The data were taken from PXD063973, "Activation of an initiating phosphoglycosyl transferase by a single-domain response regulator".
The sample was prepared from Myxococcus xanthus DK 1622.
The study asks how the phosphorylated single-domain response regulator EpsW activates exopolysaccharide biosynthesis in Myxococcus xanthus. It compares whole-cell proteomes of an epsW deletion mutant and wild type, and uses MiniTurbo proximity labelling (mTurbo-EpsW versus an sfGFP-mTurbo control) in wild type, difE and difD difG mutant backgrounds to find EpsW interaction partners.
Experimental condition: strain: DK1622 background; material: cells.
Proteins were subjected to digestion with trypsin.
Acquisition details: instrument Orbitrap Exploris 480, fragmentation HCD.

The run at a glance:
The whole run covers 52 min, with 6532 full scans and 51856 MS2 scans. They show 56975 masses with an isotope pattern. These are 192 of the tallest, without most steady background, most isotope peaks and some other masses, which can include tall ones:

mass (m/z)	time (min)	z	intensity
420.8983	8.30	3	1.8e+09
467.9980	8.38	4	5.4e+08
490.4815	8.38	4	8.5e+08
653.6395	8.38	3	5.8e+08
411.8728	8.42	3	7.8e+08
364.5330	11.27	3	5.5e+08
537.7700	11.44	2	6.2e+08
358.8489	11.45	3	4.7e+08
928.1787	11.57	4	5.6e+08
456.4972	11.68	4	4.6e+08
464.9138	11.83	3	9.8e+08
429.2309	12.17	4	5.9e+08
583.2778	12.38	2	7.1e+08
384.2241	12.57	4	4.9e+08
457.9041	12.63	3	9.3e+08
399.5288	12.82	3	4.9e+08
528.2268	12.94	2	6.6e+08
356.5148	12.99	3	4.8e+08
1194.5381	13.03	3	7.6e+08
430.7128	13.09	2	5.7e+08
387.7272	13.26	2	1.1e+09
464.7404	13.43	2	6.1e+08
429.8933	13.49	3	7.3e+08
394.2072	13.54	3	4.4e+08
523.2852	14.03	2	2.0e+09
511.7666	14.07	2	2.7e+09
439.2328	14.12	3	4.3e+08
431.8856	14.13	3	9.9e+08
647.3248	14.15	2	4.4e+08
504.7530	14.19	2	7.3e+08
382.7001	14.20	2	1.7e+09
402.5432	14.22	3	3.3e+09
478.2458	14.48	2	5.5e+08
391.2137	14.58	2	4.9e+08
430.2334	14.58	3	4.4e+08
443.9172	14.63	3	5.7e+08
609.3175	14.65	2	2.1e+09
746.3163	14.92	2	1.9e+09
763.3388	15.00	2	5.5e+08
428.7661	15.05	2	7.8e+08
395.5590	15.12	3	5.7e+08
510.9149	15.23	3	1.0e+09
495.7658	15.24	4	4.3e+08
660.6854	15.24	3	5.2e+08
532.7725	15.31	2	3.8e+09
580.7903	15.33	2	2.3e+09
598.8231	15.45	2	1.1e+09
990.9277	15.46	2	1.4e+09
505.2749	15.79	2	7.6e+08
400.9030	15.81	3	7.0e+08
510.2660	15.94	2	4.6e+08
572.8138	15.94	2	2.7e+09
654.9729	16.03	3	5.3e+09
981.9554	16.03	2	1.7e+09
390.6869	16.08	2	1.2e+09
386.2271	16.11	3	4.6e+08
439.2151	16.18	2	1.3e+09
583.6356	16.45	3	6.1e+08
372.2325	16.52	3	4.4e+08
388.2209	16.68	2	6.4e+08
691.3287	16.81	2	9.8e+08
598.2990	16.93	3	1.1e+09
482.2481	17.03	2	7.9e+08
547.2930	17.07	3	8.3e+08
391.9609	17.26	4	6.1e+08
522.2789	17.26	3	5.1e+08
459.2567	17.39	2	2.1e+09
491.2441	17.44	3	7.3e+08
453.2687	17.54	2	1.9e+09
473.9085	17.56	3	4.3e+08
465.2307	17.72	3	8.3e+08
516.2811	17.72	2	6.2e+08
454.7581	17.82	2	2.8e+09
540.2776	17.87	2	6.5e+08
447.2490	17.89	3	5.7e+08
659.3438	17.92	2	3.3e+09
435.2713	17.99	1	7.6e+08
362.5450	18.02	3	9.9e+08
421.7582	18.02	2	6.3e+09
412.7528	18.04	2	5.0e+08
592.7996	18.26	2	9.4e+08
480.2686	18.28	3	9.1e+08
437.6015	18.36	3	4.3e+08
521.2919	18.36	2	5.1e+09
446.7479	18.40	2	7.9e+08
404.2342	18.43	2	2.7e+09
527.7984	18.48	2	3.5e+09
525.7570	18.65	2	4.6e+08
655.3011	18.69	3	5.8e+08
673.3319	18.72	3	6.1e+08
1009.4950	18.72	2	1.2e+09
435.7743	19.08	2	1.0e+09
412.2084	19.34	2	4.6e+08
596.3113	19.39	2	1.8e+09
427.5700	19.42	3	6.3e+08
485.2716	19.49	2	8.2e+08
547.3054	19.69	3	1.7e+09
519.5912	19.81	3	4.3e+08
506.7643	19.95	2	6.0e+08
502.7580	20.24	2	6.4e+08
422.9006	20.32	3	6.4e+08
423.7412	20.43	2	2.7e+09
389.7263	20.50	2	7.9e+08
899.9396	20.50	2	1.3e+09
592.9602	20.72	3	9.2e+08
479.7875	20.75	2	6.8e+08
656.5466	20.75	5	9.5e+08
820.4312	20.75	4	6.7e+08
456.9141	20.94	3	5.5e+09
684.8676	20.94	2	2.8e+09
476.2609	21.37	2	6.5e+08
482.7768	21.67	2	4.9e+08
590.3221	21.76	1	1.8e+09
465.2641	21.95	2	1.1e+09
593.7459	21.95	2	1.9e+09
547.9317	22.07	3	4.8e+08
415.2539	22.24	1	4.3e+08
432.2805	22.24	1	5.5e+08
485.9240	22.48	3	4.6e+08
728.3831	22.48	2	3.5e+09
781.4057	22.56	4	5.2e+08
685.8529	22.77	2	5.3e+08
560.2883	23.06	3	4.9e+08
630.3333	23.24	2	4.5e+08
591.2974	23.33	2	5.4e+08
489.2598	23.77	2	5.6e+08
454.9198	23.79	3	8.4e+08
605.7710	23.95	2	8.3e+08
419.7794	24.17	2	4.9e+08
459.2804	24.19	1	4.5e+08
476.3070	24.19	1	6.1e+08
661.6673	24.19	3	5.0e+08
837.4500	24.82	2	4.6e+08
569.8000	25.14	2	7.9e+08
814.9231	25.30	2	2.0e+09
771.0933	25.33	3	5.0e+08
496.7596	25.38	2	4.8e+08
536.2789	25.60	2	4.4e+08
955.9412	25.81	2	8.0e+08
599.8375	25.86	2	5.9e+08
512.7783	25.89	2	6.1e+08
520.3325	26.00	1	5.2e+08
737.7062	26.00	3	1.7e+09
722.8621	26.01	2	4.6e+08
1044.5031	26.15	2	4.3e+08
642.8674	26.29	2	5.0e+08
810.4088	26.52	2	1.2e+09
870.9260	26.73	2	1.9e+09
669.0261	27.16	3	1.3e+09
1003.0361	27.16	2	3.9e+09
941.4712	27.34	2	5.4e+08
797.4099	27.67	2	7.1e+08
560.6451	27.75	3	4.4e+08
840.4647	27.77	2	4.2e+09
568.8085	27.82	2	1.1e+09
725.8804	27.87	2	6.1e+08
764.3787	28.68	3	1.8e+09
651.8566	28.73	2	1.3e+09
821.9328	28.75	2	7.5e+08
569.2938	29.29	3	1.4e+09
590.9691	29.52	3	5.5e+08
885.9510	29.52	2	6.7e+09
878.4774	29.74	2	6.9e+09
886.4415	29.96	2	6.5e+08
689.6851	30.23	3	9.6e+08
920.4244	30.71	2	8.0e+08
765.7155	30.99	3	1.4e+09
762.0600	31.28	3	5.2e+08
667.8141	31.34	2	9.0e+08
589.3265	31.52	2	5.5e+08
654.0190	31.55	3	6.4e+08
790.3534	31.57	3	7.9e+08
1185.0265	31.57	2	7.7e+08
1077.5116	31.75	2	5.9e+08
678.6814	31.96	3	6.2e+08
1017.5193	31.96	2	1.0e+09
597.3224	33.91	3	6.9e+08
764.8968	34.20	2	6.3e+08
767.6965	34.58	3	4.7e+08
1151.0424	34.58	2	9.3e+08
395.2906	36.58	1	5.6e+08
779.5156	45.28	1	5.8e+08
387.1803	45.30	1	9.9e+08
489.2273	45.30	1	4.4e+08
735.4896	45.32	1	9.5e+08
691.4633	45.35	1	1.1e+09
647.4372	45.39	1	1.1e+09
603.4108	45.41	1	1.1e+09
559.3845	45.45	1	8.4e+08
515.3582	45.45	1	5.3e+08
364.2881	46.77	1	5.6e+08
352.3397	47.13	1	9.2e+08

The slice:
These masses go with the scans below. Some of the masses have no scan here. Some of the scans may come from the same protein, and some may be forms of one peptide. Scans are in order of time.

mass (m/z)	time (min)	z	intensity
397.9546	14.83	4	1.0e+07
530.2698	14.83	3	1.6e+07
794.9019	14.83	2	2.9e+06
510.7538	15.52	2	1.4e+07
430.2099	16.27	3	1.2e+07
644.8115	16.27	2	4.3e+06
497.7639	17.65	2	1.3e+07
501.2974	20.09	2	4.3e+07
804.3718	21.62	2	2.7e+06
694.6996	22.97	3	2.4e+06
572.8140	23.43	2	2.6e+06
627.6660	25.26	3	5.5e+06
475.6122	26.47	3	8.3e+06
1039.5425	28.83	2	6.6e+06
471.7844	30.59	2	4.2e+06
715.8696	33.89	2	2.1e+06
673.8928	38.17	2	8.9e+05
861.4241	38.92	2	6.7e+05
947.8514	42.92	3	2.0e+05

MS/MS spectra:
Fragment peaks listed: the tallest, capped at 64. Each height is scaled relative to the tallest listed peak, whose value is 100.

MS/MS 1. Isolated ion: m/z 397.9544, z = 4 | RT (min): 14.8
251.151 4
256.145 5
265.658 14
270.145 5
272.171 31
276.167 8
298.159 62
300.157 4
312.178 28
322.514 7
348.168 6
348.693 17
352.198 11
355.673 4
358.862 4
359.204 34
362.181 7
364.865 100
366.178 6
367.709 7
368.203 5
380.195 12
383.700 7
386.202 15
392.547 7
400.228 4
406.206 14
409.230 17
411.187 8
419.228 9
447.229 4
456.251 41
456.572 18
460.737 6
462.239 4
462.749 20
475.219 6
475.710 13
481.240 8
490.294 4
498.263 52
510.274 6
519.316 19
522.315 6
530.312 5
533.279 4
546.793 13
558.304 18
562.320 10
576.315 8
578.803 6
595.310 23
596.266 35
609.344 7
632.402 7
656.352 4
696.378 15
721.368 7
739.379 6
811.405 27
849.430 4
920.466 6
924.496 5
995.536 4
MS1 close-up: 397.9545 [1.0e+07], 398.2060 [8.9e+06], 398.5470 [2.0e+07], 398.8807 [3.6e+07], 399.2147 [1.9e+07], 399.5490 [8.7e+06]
Possible peptides:
- GFEVHVADTADKATK	90%
Assignments: {"386.20": "y11+++", "562.32": "y5+", "419.23": "y12+++", "367.71": "y7++", "383.70": "y14++++", "920.47": "y9+", "460.74": "y9++", "578.80": "y11++", "510.27": "y10++", "462.24": "y13+++", "849.43": "y8+"}

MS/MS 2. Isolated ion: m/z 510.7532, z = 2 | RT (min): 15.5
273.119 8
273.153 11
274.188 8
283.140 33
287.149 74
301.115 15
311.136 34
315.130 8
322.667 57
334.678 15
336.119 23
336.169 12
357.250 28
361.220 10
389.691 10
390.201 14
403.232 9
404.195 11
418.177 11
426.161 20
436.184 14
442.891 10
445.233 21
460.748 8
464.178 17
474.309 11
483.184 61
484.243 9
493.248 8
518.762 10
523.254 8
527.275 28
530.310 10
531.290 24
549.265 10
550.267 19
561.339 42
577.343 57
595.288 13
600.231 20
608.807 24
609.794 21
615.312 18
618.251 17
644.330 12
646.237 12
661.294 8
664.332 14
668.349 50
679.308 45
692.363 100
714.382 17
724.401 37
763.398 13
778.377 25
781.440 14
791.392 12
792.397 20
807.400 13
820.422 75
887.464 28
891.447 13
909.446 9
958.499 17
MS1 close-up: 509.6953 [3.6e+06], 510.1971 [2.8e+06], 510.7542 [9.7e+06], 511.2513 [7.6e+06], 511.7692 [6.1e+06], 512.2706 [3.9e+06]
Possible peptides:
- EAGADGYIPK	99%
Assignments: {"692.36": "y6+", "820.42": "y8+", "483.18": "b6-H2O+", "311.14": "b4-H2O+", "357.25": "y3+", "336.12": "int DGY", "426.16": "b5-H2O+", "301.12": "int GADG", "763.40": "y7+", "315.13": "int AGAD"}

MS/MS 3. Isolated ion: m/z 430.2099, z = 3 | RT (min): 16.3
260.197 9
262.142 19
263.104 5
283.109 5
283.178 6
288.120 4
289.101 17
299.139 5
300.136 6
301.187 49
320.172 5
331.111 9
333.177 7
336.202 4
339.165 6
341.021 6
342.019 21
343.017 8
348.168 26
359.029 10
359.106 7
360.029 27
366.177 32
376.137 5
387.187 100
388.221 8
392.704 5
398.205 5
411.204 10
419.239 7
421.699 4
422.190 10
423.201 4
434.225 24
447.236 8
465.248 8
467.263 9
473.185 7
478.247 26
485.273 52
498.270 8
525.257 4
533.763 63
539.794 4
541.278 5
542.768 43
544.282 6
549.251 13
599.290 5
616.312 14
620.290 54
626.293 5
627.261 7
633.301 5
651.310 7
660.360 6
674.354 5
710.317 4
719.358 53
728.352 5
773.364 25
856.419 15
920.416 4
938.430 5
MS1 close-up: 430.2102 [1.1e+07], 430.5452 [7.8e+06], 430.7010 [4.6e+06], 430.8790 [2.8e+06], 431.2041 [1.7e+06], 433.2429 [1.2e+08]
Against scan 1, the neutral mass is about 300.18 Da lighter. Moved by the same mass: that scan's y5+ to 262.14 (y2+ here), y8+ to 549.25 (y5+ here), y9+ to 620.29 (y6+ here).
Possible peptides:
- GFEVHVADTADK	99%
Assignments: {"387.19": "int VADT", "533.76": "y10-H2O++", "620.29": "y6+", "719.36": "y7+", "542.77": "y10++", "366.18": "int EVH", "348.17": "int EVH-H2O", "478.25": "y9++", "434.23": "y4+", "262.14": "y2+", "856.42": "y8+", "549.25": "y5+", "411.20": "y11+++", "465.25": "int EVHV", "333.18": "y3+", "938.43": "b9-H2O+", "288.12": "int ADT", "336.20": "int VHV", "423.20": "int HVAD"}

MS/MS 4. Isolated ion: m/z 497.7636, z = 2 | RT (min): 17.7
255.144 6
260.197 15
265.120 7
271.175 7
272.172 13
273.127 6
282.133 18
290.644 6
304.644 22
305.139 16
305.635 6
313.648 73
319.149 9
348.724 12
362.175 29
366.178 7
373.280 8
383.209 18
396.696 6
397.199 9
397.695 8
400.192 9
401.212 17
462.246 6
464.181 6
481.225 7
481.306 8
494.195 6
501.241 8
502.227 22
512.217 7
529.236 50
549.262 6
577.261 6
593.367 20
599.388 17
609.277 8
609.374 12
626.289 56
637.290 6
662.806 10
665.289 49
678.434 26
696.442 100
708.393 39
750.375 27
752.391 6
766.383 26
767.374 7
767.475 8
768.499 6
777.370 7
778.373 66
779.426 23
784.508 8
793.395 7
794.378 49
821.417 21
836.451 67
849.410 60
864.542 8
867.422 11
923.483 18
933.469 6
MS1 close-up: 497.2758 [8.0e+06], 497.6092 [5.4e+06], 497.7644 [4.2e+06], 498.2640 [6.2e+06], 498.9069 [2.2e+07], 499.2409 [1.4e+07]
Possible peptides:
- ASGADGYILK	99%
Assignments: {"836.45": "y8+", "708.39": "y6+", "779.43": "y7+", "593.37": "y5+", "923.48": "y9+", "260.20": "y2+", "373.28": "y3+", "462.25": "y9++"}
Probable second peptide in the scan: QRDEPPAPTPIIR, charge 3, m/z 497.28; its peaks: b3+ 400.19, b4+ 529.24, y5+ 599.39, b5+ 626.29, y6+ 696.44, y7+ 767.48, b7+ 794.38

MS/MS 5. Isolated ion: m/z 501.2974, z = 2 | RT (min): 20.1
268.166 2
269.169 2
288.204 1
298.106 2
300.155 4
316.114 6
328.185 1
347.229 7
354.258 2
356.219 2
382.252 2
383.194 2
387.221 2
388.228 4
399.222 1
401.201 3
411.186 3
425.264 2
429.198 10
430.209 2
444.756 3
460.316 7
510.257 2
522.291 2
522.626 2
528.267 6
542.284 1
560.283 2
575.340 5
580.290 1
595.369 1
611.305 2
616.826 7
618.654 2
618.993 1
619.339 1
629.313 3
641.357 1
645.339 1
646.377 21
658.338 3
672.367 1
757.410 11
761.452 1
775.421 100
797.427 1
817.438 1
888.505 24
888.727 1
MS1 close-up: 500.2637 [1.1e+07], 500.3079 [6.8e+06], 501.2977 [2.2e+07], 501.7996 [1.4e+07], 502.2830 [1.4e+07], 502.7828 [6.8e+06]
Possible peptides:
- IIEADLVTK	99%
Assignments: {"775.42": "y7+", "888.51": "y8+", "646.38": "y6+", "757.41": "y7-H2O+", "429.20": "int IEAD", "347.23": "y3+", "460.32": "y4+", "316.11": "int EAD", "575.34": "y5+", "300.16": "int ADL", "444.76": "y8++", "298.11": "int EAD-H2O", "356.22": "b3+", "542.28": "b5+", "399.22": "int ADLV", "328.19": "int DLV"}

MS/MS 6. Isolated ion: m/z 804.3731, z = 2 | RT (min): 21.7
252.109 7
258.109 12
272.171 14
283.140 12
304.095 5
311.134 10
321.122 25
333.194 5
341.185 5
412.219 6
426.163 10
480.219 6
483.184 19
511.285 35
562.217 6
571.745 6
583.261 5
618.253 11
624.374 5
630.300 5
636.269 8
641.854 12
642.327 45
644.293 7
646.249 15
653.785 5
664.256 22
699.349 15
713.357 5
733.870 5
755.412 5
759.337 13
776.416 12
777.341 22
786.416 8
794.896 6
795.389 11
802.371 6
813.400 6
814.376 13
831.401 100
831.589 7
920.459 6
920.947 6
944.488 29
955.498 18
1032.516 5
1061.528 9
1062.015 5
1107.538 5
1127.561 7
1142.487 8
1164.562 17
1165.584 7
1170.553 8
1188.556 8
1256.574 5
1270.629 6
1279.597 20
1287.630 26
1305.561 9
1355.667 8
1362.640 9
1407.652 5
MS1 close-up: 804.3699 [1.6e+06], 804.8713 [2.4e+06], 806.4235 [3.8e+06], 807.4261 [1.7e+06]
Relative to scan 2, the neutral mass is about 587.24 Da heavier. Shifted by that mass: that scan's y3+ to 944.49 (y9+ here), y6+ to 1279.60 (y12+ here), y8+ to 1407.65 (y14+ here).
Possible peptides:
- EAGADGYIPKDAVMGN	99%
Assignments: {"831.40": "y8+", "642.33": "int PKDAVM", "511.29": "int PKDAV", "944.49": "y9+", "1287.63": "b13+", "321.12": "y3+", "777.34": "b8+", "664.26": "b7+", "1279.60": "y12+", "483.18": "b6-H2O+", "1164.56": "y11+", "646.25": "b7-H2O+", "759.34": "b8-H2O+", "814.38": "y8-NH3+", "258.11": "b3+", "311.13": "b4-H2O+", "426.16": "b5-H2O+", "1188.56": "b12+", "1170.55": "b12-H2O+", "813.40": "y8-H2O+", "412.22": "int PKDA", "1407.65": "y14+", "304.10": "y3-NH3+", "1107.54": "y10+"}

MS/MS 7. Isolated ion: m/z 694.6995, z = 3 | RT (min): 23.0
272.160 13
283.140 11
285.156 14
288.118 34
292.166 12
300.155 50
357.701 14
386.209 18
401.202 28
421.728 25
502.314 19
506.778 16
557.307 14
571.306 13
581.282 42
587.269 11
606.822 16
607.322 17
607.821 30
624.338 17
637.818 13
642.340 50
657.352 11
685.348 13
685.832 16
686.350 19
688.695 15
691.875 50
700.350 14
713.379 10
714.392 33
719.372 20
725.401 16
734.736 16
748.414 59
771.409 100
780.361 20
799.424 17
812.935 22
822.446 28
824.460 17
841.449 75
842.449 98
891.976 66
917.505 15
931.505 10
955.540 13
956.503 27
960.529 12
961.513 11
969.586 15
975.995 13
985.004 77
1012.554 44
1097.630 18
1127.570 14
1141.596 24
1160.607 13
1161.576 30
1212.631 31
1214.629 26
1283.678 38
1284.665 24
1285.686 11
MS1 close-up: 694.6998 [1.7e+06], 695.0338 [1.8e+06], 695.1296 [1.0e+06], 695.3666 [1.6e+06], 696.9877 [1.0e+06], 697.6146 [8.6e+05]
Possible peptides:
- LGETGELVAAEGLAGPDQAKR	99%
Assignments: {"771.41": "y7+", "842.45": "y8+", "985.00": "y20++", "841.45": "y17++", "891.98": "y18++", "748.41": "y15++", "642.34": "y13++", "300.16": "b3+", "691.88": "y14++", "1012.55": "y10+", "1283.68": "y13+", "288.12": "int GET", "714.39": "y6+", "1212.63": "y12+", "401.20": "b4+", "956.50": "y19++", "421.73": "y8++", "1141.60": "y11+", "812.94": "y16++", "502.31": "y4+", "386.21": "y7++", "607.32": "y12++ 13C", "799.42": "b8+", "506.78": "y10++", "606.82": "y12++", "688.70": "precursor-H2O+++", "700.35": "b7+", "357.70": "y6++", "1127.57": "b12+", "571.31": "y11++", "272.16": "a3+", "976.00": "y20-H2O++", "955.54": "y9+", "587.27": "b6+"}

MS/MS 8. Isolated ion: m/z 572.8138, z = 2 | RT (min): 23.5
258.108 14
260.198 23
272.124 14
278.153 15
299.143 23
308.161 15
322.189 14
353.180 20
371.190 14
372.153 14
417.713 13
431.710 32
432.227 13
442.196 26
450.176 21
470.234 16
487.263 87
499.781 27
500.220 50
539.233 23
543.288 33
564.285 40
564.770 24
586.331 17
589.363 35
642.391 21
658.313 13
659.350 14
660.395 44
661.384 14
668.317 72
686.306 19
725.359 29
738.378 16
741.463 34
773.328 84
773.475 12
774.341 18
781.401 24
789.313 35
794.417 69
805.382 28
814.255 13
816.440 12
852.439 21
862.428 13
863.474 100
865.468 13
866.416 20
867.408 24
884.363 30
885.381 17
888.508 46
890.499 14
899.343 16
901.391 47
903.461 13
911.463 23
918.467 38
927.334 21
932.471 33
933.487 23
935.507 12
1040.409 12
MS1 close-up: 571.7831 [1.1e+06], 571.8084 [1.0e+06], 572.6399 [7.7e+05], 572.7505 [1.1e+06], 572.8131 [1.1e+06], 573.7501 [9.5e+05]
Possible peptides:
- GAQDLASLELK	99%
Assignments: {"888.51": "y8+", "660.40": "y6+", "589.36": "y5+", "499.78": "y9-H2O++", "260.20": "y2+", "738.38": "b8-H2O+", "372.15": "b4+", "322.19": "y6-NH3++", "773.48": "y7+"}

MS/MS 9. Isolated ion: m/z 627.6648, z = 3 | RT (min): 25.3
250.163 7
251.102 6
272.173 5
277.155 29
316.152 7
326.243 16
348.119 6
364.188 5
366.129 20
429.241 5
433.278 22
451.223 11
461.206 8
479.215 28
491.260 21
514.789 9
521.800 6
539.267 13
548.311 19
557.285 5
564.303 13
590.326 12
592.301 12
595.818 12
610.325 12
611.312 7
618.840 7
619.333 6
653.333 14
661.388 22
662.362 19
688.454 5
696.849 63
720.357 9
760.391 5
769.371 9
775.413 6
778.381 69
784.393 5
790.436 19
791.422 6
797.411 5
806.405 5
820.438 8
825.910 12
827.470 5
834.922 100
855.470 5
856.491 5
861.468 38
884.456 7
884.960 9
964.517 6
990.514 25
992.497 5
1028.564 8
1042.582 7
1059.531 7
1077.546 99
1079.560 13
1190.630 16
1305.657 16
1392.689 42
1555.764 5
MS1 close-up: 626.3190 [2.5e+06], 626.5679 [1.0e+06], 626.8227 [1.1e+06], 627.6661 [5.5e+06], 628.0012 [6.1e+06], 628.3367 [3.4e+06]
Possible peptides:
- LVLYSDISEAELDGKTK	99%
Assignments: {"834.92": "y15++", "1077.55": "y10+", "778.38": "y14++", "696.85": "y13++", "1392.69": "y13+", "861.47": "y8+", "277.16": "int LY", "479.22": "int LYSD", "990.51": "y9+", "661.39": "y6+", "433.28": "y4+", "366.13": "int YSD", "790.44": "y7+", "326.24": "b3+", "1305.66": "y12+", "1190.63": "y11+", "653.33": "y12++", "825.91": "y15-H2O++", "595.82": "y11++", "884.96": "y16++ 13C", "769.37": "y14-H2O++", "884.46": "y16++", "1059.53": "y10-H2O+", "316.15": "int SDI", "348.12": "int YSD-H2O", "251.10": "int YS", "364.19": "int LYS", "1555.76": "y14+"}

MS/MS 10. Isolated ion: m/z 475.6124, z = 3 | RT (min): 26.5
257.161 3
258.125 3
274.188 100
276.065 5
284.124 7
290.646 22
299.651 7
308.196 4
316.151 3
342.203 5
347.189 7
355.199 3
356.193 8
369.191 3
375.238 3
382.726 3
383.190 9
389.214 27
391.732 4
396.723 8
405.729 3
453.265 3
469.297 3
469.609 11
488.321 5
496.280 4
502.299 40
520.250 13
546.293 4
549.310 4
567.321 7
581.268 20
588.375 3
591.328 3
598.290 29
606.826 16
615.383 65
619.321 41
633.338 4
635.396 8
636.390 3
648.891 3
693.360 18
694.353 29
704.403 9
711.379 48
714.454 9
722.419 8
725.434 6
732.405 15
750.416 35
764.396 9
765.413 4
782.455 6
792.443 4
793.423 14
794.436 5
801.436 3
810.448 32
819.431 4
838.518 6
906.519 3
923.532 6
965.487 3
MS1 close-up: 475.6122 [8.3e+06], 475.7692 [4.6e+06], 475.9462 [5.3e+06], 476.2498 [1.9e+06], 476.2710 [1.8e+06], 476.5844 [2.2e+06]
Possible peptides:
- QTRPDLVLLDVR	99%
Assignments: {"274.19": "y2+", "615.38": "y5+", "711.38": "b6+", "502.30": "y4+", "810.45": "b7+", "694.35": "b6-NH3+", "598.29": "b5+", "389.21": "y3+", "290.65": "b5-H2O++", "581.27": "b5-NH3+", "793.42": "b7-NH3+", "469.61": "precursor-H2O+++", "714.45": "y6+", "396.72": "b7-H2O++", "356.19": "b6++", "567.32": "b10-H2O++", "347.19": "b6-H2O++", "299.65": "b5++", "923.53": "b8+", "782.46": "a7+", "342.20": "int LLD", "792.44": "b7-H2O+", "308.20": "y5++", "453.27": "b8-H2O++", "257.16": "y2-NH3+", "648.89": "y11++", "369.19": "b3-NH3+", "405.73": "b7++"}

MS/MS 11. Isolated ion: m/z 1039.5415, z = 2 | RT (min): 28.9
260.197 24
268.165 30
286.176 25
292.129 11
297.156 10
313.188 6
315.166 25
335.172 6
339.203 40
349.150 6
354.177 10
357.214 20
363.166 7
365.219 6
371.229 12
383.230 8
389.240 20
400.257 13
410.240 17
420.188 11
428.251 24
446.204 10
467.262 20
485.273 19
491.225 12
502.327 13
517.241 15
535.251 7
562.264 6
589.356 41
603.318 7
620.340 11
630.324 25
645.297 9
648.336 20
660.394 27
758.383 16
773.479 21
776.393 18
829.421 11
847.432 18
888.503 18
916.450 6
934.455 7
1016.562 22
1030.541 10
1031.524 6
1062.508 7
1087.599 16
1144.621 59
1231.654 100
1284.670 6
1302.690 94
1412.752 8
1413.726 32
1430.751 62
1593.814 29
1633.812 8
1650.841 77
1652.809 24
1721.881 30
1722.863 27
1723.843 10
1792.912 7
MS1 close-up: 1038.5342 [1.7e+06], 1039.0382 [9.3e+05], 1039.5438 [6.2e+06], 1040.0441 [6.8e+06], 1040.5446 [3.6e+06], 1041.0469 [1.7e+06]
Relative to scan 8, the neutral mass is about 933.46 Da heavier. Recurring here: that scan's y2+, y5+, y6+, y7+ and y8+.
Possible peptides:
- ALTAAGYQASGAQDLASLELK	99%
Assignments: {"1231.65": "y12+", "1302.69": "y13+", "1650.84": "y16+", "1430.75": "y14+", "1144.62": "y11+", "589.36": "y5+", "339.20": "b4-H2O+", "1413.73": "y14-NH3+", "268.17": "b3-H2O+", "1721.88": "y17+", "1593.81": "y15+", "660.39": "y6+", "286.18": "b3+", "630.32": "b7-H2O+", "260.20": "y2+", "428.25": "b5+", "1016.56": "y9+", "773.48": "y7+", "389.24": "y3+", "357.21": "b4+", "467.26": "b6-H2O+", "648.34": "b7+", "485.27": "b6+", "847.43": "b9+", "888.50": "y8+", "776.39": "b8+", "410.24": "b5-H2O+", "1087.60": "y10+", "758.38": "b8-H2O+", "502.33": "y4+", "400.26": "a5+", "371.23": "y3-H2O+", "829.42": "b9-H2O+", "420.19": "int AGYQ", "620.34": "a7+", "292.13": "int YQ", "1030.54": "precursor-H2O++", "1412.75": "y14-H2O+", "1633.81": "y16-NH3+", "363.17": "int YQA", "1792.91": "y18+", "934.46": "b10+", "1284.67": "y13-H2O+", "916.45": "b10-H2O+", "349.15": "int GYQ"}

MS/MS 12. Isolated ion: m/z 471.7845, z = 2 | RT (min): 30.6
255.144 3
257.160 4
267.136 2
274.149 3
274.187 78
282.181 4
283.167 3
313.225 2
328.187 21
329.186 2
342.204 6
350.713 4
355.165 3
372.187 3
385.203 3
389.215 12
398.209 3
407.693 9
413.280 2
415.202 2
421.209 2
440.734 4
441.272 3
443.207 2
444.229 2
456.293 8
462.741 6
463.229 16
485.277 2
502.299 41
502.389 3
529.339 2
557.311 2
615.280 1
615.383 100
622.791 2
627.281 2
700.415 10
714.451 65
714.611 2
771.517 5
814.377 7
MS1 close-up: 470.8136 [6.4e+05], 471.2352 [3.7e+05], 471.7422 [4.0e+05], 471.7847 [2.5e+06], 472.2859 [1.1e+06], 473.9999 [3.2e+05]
Against scan 10, the neutral mass is about 482.26 Da lighter. Shared peaks include that scan's y2+, y3+, y4+, y5+ and y6+. Shifted by that mass: that scan's b7+ to 328.19 (b3+ here), b8+ to 441.27 (b4+ here).
Possible peptides:
- DLVLLDVR	95%
Assignments: {"615.38": "y5+", "274.19": "y2+", "714.45": "y6+", "502.30": "y4+", "328.19": "b3+", "389.22": "y3+", "342.20": "int LLD", "257.16": "y2-NH3+", "372.19": "y3-NH3+", "441.27": "b4+", "485.28": "y4-NH3+"}

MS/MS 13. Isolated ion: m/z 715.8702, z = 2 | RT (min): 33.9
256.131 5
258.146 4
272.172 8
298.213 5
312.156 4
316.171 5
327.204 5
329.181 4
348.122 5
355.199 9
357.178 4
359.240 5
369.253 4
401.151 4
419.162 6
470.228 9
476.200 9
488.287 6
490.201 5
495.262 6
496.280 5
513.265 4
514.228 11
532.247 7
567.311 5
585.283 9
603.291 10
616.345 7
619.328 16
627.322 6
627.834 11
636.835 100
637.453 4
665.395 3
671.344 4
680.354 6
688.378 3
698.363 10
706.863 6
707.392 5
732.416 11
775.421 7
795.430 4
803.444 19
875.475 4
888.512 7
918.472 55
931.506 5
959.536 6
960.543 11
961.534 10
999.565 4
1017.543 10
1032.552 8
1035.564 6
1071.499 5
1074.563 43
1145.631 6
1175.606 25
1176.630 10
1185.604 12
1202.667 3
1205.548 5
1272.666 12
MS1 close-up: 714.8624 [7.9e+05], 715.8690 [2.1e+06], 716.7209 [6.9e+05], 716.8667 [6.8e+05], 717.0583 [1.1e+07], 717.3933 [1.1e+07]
Possible peptides:
- ASPTGVDALMEALR	99%
Assignments: {"636.84": "y12++", "918.47": "y8+", "1074.56": "y10+", "1175.61": "y11+", "803.44": "y7+", "619.33": "y5+", "1272.67": "y12+", "732.42": "y6+", "627.83": "y12-H2O++", "1017.54": "y9+", "470.23": "int PTGVD", "355.20": "int PTGV", "680.35": "y13++", "488.29": "y4+", "495.26": "b6-H2O+", "706.86": "precursor-H2O++", "316.17": "int ALM", "256.13": "b3+", "359.24": "y3+", "258.15": "int TGV", "513.27": "b6+", "357.18": "b4+", "329.18": "a4+", "671.34": "y13-H2O++"}

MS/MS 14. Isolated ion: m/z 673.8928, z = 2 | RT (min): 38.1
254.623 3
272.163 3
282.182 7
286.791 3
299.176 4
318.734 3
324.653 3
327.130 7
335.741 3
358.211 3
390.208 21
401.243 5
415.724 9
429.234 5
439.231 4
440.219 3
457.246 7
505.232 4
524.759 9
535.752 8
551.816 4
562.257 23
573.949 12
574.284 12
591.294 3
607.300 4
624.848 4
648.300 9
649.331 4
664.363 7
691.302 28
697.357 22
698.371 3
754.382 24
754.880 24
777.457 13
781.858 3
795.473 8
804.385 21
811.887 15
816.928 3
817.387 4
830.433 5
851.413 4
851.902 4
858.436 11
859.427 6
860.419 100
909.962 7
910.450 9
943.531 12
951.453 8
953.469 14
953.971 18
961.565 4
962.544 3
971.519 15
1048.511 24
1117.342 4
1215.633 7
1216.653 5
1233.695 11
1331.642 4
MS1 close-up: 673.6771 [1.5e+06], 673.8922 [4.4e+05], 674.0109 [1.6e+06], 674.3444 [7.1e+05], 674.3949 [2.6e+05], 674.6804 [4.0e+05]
Possible peptides: unassigned

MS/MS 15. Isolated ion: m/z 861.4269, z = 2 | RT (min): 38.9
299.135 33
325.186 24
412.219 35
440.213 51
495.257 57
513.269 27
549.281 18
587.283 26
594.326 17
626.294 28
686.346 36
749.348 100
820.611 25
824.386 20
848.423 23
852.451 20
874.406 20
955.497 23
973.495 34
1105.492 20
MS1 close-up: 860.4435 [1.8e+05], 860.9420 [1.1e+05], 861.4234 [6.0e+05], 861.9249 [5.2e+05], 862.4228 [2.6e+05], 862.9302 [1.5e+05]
Possible peptides: no confident match

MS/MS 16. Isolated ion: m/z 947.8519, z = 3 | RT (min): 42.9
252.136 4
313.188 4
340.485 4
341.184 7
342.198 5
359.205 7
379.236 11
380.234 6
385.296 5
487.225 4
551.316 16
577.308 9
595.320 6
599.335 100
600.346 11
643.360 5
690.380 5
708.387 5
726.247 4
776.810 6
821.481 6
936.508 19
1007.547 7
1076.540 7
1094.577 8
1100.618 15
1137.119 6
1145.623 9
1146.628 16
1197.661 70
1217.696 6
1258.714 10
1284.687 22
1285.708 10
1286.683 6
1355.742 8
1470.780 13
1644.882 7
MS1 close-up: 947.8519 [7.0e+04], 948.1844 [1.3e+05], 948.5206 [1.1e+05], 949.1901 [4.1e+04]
Possible peptides:
- ATPAPLPPESLALLDASPPDVVLFASPR	90%
Assignments: {"599.34": "y11++", "1197.66": "y11+", "1284.69": "y12+", "551.32": "b6+", "1100.62": "y10+", "1470.78": "y14+", "379.24": "int PAPL", "1258.71": "b13+", "1145.62": "b12+", "577.31": "y5+", "1355.74": "y13+", "359.21": "y3+", "1644.88": "b17+", "341.18": "b4+", "1286.68": "y25++", "1137.12": "y22-H2O++", "690.38": "y6+", "313.19": "a4+", "252.14": "b3-H2O+"}

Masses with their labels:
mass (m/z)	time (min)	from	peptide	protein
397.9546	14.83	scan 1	GFEVHVADTADKATK	frzZ
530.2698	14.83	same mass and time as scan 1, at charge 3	GFEVHVADTADKATK	frzZ
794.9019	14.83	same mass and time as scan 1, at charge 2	GFEVHVADTADKATK	frzZ
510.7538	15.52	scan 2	EAGADGYIPK	frzZ
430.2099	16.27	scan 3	GFEVHVADTADK	frzZ
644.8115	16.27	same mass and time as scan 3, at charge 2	GFEVHVADTADK	frzZ
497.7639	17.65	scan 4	ASGADGYILK	frzZ
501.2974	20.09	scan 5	IIEADLVTK	frzZ
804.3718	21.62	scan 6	EAGADGYIPKDAVMGN	frzZ
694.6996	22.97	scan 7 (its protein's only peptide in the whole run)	LGETGELVAAEGLAGPDQAKR	DGPF domain protein (Q1D1B5) (rests on one peptide)
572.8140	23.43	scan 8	GAQDLASLELK	frzZ
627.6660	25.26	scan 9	LVLYSDISEAELDGKTK	frzZ
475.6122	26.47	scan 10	QTRPDLVLLDVR	frzZ
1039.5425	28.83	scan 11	ALTAAGYQASGAQDLASLELK	frzZ
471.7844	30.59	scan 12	DLVLLDVR	frzZ
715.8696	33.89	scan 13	ASPTGVDALMEALR	hemD
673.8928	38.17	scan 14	not assigned	-
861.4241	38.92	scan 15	not assigned	-
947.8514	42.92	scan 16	ATPAPLPPESLALLDASPPDVVLFASPR	hemD

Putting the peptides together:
- Scans 1, 2, 3, 4, 5, 6, 8, 9, 10, 11 and 12: 11 peptides of Response regulator FrzZ (frzZ, Q1D4V4). These scans cover residues 20-40, 77-103, 182-205, 211-222 and 263-278 of its 290 residues.
- Scans 13 and 16: 2 peptides of Uroporphyrinogen-III synthase (hemD, Q1D8Z7). These scans cover residues 66-79 and 167-194 of its 256 residues.